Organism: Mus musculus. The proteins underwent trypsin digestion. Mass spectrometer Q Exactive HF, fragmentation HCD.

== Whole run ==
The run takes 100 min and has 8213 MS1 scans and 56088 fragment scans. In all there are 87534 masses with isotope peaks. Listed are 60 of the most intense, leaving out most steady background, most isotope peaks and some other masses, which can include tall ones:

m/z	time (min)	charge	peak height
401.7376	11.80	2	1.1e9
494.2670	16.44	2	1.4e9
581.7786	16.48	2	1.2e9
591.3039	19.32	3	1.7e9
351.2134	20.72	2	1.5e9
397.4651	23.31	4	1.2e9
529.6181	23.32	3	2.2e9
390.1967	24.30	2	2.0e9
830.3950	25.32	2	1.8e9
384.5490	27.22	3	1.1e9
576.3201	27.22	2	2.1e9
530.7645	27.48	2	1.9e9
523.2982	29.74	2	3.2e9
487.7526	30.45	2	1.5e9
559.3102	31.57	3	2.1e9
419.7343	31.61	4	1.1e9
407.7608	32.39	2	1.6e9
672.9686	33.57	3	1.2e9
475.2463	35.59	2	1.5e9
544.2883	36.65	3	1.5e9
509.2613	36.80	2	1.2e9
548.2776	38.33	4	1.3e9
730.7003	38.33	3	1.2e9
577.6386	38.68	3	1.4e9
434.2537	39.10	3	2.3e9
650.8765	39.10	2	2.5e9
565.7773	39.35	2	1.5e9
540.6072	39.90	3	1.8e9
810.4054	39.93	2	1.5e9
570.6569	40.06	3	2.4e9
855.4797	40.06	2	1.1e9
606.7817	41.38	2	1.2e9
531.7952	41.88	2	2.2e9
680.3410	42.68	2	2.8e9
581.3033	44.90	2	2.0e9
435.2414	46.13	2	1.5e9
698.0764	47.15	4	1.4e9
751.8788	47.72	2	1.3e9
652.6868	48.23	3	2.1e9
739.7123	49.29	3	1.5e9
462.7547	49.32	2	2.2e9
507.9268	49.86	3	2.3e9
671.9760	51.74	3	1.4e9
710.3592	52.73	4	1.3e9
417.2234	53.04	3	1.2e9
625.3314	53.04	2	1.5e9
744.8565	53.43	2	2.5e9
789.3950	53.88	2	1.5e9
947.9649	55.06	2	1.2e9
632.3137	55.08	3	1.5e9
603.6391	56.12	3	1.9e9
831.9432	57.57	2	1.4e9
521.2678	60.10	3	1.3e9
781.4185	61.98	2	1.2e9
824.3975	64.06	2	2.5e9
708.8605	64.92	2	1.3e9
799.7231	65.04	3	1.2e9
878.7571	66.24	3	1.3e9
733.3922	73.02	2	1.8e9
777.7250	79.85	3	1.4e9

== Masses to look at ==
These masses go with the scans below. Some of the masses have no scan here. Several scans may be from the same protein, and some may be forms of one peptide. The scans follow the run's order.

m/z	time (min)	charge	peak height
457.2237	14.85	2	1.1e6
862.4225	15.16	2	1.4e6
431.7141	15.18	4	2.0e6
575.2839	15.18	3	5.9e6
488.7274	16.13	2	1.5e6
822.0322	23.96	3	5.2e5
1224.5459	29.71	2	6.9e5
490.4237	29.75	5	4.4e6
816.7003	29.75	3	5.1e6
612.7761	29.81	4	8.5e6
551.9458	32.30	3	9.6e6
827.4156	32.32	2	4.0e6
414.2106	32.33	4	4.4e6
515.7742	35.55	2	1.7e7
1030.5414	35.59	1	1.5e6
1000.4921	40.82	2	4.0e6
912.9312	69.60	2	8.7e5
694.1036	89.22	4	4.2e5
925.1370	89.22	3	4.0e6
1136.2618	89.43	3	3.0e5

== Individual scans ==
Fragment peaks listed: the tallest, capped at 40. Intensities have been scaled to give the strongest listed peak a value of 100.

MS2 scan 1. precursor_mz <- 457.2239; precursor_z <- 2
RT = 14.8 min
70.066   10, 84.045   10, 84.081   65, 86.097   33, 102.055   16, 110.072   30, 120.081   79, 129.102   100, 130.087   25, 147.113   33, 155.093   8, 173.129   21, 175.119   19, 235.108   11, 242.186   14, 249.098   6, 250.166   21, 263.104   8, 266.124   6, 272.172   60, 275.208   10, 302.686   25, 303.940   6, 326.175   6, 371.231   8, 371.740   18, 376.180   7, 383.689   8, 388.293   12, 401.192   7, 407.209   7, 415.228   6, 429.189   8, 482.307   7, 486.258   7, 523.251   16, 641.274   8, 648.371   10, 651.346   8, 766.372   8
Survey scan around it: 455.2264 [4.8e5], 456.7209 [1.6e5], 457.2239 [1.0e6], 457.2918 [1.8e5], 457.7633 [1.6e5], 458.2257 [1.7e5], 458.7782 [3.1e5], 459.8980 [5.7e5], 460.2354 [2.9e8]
Possible peptides:
- FDKFNDK: 0.99
Matched peaks: 129.102 y1-H2O, 120.081 imm F, 84.081 imm K-NH3, 147.113 y1, 130.087 y1-NH3, 523.251 y4, 235.108 a2, 383.689 y6++, 766.372 y6, 651.346 y5, 263.104 b2, 376.180 y3, 326.175 y5++

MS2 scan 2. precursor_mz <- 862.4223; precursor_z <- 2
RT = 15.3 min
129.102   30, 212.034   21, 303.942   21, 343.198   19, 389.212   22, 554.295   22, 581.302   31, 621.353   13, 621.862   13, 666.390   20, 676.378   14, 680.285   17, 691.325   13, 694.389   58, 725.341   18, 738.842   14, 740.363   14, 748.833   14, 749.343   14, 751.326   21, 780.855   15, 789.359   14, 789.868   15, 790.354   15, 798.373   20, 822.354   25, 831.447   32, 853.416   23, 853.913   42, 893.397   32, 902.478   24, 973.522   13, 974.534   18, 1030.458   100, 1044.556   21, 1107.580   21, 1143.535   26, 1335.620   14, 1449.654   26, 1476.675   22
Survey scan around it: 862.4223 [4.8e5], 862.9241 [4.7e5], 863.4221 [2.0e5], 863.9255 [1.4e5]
Possible peptides:
- KVDTHIHAAAC[Carbamidomethyl]MNQK: 0.99
Matched peaks: 1030.458 y9, 694.389 b6, 853.913 prec-NH3++, 831.447 b7, 893.397 y8, 581.302 b5, 129.102 y1-H2O, 1143.535 y10, 1449.654 b13, 822.354 y7, 902.478 b8, 853.416 prec-H2O++, 389.212 y3, 1044.556 b10, 751.326 y6, 798.373 y14++, 666.390 a6, 343.198 b3, 725.341 b13++, 680.285 y5, 789.868 y14-NH3++, 780.855 b14-NH3++, 676.378 b6-H2O, 789.359 b14++, 1335.620 b12, 748.833 y13++, 973.522 b9, 691.325 y12++

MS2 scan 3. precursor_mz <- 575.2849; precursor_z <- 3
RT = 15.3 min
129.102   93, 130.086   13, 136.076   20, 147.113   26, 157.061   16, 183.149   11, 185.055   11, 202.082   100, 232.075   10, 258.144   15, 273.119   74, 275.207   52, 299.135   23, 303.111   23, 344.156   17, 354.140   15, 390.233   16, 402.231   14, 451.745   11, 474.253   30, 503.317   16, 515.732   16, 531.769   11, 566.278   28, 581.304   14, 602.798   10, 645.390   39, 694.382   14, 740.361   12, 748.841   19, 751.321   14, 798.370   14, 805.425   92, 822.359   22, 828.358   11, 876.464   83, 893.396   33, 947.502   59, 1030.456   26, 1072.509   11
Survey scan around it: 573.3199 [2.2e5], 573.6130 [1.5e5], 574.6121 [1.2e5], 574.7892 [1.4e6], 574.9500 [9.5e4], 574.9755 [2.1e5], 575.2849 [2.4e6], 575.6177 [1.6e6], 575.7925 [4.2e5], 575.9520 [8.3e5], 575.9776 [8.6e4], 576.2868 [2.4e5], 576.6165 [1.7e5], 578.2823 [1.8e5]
Same neutral mass as scan 2, at another charge and at about the same time. Shared peaks include that scan's b5, b6, y6, y7, y8, y9, y13++ and y14++.
Possible peptides:
- KVDTHIHAAAC[Carbamidomethyl]MNQK: 0.99
Matched peaks: 129.102 y1-H2O, 893.396 y8, 147.113 y1, 1030.456 y9, 303.111 internal AAC[Carbamidomethyl], 822.359 y7, 748.841 y13++, 515.732 y9++, 258.144 y2-NH3, 354.140 internal DTH, 751.321 y6, 798.370 y14++, 694.382 b6, 581.304 b5, 130.086 y1-NH3, 451.745 b8++, 602.798 b11++

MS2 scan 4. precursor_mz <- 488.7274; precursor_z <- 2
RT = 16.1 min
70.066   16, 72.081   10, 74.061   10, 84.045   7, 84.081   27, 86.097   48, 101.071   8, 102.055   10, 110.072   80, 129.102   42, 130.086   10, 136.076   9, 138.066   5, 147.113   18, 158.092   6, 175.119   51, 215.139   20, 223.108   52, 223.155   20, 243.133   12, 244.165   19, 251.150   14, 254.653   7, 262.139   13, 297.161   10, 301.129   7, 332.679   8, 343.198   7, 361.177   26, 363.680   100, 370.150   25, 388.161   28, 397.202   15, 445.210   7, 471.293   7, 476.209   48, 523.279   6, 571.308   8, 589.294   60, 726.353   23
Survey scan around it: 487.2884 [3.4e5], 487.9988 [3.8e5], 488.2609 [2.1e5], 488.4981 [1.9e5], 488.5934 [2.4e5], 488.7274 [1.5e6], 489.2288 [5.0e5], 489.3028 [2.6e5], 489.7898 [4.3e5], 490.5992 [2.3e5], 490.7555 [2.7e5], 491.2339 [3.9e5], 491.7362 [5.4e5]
Possible peptides:
- SYHIDADR: 0.99
Matched peaks: 363.680 y6++, 110.072 imm H, 589.294 y5, 223.108 a2, 175.119 y1, 86.097 imm L/I, 476.209 y4, 388.161 b3, 370.150 b3-H2O, 726.353 y6, 223.155 internal HI-CO, 251.150 internal HI, 136.076 imm Y, 445.210 y7++, 301.129 internal YH, 158.092 y1-NH3

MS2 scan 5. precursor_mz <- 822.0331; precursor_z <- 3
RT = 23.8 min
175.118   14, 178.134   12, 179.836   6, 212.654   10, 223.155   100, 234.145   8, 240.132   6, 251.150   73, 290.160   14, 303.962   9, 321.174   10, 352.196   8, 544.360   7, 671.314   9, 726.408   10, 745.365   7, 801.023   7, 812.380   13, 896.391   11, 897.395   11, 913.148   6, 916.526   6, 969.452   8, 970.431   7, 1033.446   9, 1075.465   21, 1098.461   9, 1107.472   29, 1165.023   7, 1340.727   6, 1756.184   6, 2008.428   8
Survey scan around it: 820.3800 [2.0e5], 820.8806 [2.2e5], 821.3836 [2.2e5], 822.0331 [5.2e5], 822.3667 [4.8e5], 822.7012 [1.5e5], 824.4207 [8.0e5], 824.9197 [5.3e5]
Possible peptides:
- HITGFDSVDDESKHSGHM[Oxidation]FSSK: 0.90
Matched peaks: 223.155 a2, 251.150 b2, 1107.472 y20++, 897.395 y16++, 896.391 y8, 321.174 y3, 1033.446 y9, 671.314 b6, 1098.461 y20-H2O++, 352.196 b3, 969.452 y9-CH4SO, 234.145 y2, 745.365 y7-CH4SO

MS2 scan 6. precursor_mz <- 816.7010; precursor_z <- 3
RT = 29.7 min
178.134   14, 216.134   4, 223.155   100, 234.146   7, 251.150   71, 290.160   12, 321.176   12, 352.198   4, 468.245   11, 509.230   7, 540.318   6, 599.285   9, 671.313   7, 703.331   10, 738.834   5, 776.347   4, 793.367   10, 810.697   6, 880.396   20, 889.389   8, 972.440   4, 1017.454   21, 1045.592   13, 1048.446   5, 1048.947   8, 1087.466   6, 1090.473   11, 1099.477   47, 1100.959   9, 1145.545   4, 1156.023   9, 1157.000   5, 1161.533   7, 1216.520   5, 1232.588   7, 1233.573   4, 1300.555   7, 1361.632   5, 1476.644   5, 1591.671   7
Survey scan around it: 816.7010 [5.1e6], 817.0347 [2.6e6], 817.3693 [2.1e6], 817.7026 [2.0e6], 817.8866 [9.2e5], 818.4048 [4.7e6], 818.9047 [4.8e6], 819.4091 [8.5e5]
Compared with scan 5, this peptide measures about 16.00 Da lighter. Recurring here: scan 5's b2, b3, b6, y2 and y3. Shifted by that mass, divided by the ion's charge: that scan's y8 to 880.396, y9 to 1017.454, y16++ to 889.389, y20++ to 1099.477.
Possible peptides:
- HITGFDSVDDESKHSGHMFSSK: 0.99
Matched peaks: 223.155 a2, 251.150 b2, 1099.477 y20++, 1017.454 y9, 880.396 y8, 321.176 y3, 468.245 y4, 1090.473 y20-H2O++, 793.367 y7, 1156.023 y21++, 599.285 y5, 889.389 y16++, 1048.947 y19++, 234.146 y2, 1232.588 y11, 671.313 b6, 509.230 y9++, 1591.671 y14, 810.697 prec-H2O+++, 1087.466 b10, 1361.632 y12, 1216.520 b11, 1476.644 y13, 738.834 y13++, 216.134 y2-H2O, 352.198 b3, 1145.545 y10, 972.440 b9, 776.347 y7-NH3

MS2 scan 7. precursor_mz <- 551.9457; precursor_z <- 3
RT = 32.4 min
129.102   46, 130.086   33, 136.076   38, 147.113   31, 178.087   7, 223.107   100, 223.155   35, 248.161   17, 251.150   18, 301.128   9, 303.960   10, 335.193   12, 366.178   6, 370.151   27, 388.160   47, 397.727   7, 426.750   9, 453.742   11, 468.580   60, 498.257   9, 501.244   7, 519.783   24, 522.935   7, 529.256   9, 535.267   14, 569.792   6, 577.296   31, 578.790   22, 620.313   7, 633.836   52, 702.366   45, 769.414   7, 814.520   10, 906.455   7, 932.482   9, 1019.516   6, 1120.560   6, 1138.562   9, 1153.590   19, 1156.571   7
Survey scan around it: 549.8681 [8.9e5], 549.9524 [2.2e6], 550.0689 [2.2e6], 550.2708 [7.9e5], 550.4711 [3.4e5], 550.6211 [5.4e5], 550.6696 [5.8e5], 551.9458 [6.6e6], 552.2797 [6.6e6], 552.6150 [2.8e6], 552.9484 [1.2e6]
Relative to scan 4, the neutral mass is about 677.38 Da heavier. Recurring here: scan 4's b3. Shifted by that mass, divided by the ion's charge: scan 4's y4 to 1153.590 (y10 here), y6++ to 702.366 (y12++ here).
Possible peptides:
- SYHIDADRVVYSTK: 0.99
Matched peaks: 223.107 a2, 468.580 y12+++, 633.836 y11++, 388.160 b3, 129.102 y1-H2O, 702.366 y12++, 136.076 imm Y, 223.155 internal HI-CO, 130.086 y1-NH3, 577.296 y10++, 147.113 y1, 370.151 b3-H2O, 519.783 y9++, 578.790 b10++, 1153.590 y10, 251.150 internal HI, 248.161 y2, 335.193 y3, 426.750 y7++, 529.256 b9++, 498.257 y4, 301.128 internal YH, 1138.562 b10-H2O, 501.244 b4, 522.935 y13+++, 1156.571 b10, 366.178 internal HID

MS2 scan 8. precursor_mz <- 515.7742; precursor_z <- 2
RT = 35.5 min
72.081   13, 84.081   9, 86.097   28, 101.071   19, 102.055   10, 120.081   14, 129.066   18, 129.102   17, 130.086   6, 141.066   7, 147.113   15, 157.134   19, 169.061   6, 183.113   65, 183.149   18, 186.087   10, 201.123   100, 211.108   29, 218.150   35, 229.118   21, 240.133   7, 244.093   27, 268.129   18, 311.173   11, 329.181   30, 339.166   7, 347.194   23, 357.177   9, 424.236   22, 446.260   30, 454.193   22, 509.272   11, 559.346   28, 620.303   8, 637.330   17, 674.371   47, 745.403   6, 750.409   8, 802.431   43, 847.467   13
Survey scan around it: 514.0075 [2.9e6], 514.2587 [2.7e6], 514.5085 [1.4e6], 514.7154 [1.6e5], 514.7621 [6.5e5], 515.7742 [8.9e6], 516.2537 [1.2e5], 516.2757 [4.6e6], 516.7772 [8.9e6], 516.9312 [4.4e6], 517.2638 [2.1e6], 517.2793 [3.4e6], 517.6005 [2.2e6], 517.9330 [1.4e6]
Possible peptides:
- EVGADLVEAK: 0.99
Matched peaks: 201.123 a2, 674.371 y6, 802.431 y8, 218.150 y2, 329.181 y3-H2O, 446.260 y4, 211.108 b2-H2O, 86.097 imm L/I, 559.346 y5, 244.093 internal GAD, 347.194 y3, 454.193 b5-H2O, 229.118 b2, 101.071 internal GA-CO, 129.066 internal GA, 268.129 b3-H2O, 129.102 y1-H2O, 147.113 y1, 72.081 imm V, 102.055 a1, 357.177 b4, 84.081 imm K-NH3, 339.166 b4-H2O, 130.086 y1-NH3, 745.403 y7

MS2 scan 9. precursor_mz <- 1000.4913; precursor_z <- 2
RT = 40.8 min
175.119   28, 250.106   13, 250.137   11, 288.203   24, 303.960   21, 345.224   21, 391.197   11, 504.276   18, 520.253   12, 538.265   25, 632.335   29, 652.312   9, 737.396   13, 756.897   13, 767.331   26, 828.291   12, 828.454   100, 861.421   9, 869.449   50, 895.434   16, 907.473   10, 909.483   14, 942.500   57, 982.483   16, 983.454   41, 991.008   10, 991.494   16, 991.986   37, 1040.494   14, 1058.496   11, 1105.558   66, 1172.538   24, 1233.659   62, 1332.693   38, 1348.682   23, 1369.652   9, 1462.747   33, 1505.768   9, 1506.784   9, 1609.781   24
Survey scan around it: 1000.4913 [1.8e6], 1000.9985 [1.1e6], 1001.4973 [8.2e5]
Against scan 1, the neutral mass is about 1086.53 Da heavier. Shifted by that mass, divided by the ion's charge: scan 1's y1 to 1233.659 (y11 here), y4 to 1609.781 (y14 here), y5++ to 869.449 (y15++ here).
Possible peptides:
- FDKFNDKYNPVGASELR: 0.90
Matched peaks: 828.454 y8, 1105.558 y10, 1233.659 y11, 942.500 y9, 869.449 y15++, 991.986 prec-NH3++, 632.335 y6, 175.119 y1, 767.331 b6, 538.265 b4, 288.203 y2, 1172.538 b9, 1609.781 y14, 1348.682 y12, 504.276 y4, 895.434 b7, 991.494 prec-H2O++, 520.253 b4-H2O, 1058.496 b8, 391.197 b3, 652.312 b5

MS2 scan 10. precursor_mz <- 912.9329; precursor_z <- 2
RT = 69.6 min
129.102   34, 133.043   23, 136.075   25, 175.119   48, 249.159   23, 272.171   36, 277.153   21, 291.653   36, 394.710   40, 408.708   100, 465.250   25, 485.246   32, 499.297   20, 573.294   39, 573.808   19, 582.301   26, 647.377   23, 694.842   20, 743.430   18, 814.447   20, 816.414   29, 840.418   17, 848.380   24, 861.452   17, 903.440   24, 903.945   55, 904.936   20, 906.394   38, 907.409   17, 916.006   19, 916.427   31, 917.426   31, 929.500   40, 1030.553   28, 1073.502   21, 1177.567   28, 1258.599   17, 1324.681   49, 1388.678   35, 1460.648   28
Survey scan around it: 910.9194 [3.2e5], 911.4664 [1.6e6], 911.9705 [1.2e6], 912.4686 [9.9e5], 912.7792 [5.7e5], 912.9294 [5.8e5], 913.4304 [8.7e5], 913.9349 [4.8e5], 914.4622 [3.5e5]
Possible peptides:
- IYC[Carbamidomethyl]PNM[Oxidation]TWMIQVPR: 0.99
Matched peaks: 1324.681 y11-CH4SO, 175.119 y1, 929.500 y7, 272.171 y2, 1388.678 y11, 1177.567 y9, 1030.553 y8, 465.250 y7++, 136.075 imm Y, 249.159 a2, 133.043 imm C(cam), 277.153 b2, 499.297 y4, 694.842 y11++, 743.430 y6
Further peaks fit a co-eluting peptide: RQEAPPHIFSISDNAYQFMLTDR, 3+, precursor 912.78. Ions: 485.246 b4, 582.301 b5, 816.414 b7, 1073.502 y8, 1460.648 y12

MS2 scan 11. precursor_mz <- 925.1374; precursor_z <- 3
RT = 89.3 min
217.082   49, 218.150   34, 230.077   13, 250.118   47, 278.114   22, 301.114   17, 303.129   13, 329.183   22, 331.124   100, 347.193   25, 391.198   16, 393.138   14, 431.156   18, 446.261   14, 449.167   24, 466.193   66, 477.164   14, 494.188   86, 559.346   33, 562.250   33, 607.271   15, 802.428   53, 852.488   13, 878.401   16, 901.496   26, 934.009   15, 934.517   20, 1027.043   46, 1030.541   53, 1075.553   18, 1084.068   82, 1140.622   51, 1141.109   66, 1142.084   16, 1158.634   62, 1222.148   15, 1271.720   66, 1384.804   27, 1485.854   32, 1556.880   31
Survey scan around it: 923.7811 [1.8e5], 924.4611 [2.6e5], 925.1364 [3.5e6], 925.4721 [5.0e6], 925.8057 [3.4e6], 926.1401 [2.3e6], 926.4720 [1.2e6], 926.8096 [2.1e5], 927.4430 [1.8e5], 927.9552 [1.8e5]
Against scan 8, this peptide measures about 1742.86 Da heavier. Recurring here: scan 8's y2, y3, y4, y5 and y8.
Possible peptides:
- TDNYINGEYFATIIKEVGADLVEAK: 0.99
Matched peaks: 331.124 b3, 494.188 b4, 1084.068 y20++, 466.193 a4, 1271.720 y12, 1158.634 y11, 802.428 y8, 1030.541 y10, 1140.622 y21++, 217.082 b2, 250.118 internal NY-CO, 1027.043 y19++, 218.150 y2, 559.346 y5, 1485.854 y14, 1556.880 y15, 1384.804 y13, 901.496 y9, 347.193 y3, 329.183 y3-H2O, 278.114 internal NY, 934.517 y17++ isotope, 1075.553 y20-NH3++, 301.114 internal NGE, 391.198 internal NYI, 607.271 b5, 934.009 y17++, 1222.148 y22++, 446.261 y4, 477.164 b4-NH3, 393.138 internal DNY, 230.077 internal DN, 303.129 a3, 852.488 y16++

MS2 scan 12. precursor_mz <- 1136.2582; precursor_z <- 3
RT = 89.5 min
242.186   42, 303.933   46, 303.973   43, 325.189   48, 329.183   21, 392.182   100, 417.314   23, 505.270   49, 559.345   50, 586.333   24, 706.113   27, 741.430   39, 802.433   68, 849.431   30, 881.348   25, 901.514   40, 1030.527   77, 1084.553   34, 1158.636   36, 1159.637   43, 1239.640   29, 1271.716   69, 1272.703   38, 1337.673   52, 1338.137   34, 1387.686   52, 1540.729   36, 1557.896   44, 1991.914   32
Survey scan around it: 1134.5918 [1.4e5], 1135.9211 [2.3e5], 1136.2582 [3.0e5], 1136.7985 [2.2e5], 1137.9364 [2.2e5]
Relative to scan 11, this peptide measures about 633.36 Da heavier. Shared peaks include that scan's y5, y8, y9, y10, y11 and y12.
Possible peptides:
- DLYLKTDNYIN[Deamidated]GEYFATIIKEVGADLVEAK: 0.85
Matched peaks: 392.182 b3, 1030.527 y10, 1271.716 y12, 802.433 y8, 1387.686 y25++, 559.345 y5, 505.270 b4, 1159.637 y11 isotope, 242.186 internal LK, 901.514 y9, 1158.636 y11, 1540.729 b13, 1084.553 y20++, 849.431 b7, 1239.640 b10, 329.183 y3-H2O

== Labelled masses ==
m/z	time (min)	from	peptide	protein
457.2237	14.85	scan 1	FDKFNDK	Ampd1
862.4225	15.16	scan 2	KVDTHIHAAAC[Carbamidomethyl]MNQK	Ampd1 (or a close relative)
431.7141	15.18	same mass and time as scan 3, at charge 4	KVDTHIHAAAC[Carbamidomethyl]MNQK	Ampd1 (or a close relative)
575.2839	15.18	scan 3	KVDTHIHAAAC[Carbamidomethyl]MNQK	Ampd1 (or a close relative)
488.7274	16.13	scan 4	SYHIDADR	Ampd1
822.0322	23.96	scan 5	HITGFDSVDDESKHSGHM[Oxidation]FSSK	Ampd1
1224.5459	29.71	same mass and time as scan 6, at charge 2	HITGFDSVDDESKHSGHMFSSK	Ampd1
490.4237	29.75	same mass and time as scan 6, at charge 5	HITGFDSVDDESKHSGHMFSSK	Ampd1
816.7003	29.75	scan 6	HITGFDSVDDESKHSGHMFSSK	Ampd1
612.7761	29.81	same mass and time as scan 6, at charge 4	HITGFDSVDDESKHSGHMFSSK	Ampd1
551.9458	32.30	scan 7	SYHIDADRVVYSTK	Ampd1
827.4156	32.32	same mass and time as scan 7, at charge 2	SYHIDADRVVYSTK	Ampd1
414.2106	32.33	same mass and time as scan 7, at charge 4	SYHIDADRVVYSTK	Ampd1
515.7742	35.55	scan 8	EVGADLVEAK	Ampd1
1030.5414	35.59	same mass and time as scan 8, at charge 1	EVGADLVEAK	Ampd1
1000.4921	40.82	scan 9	FDKFNDKYNPVGASELR	Ampd1
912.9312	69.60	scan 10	IYC[Carbamidomethyl]PNM[Oxidation]TWMIQVPR	Ampd1
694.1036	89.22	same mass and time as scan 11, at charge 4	TDNYINGEYFATIIKEVGADLVEAK	Ampd1
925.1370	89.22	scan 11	TDNYINGEYFATIIKEVGADLVEAK	Ampd1
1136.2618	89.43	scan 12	DLYLKTDNYIN[Deamidated]GEYFATIIKEVGADLVEAK	Ampd1

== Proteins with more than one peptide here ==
- Scans 1, 2, 3, 4, 5, 6, 7, 8, 9, 10, 11 and 12: 10 peptides of AMP deaminase 1 (Ampd1, Q3V1D3). These scans cover residues 297-311, 320-333, 370-416, 446-459 and 503-524 of its 745 residues. 1 of the peptides could also come from a close relative.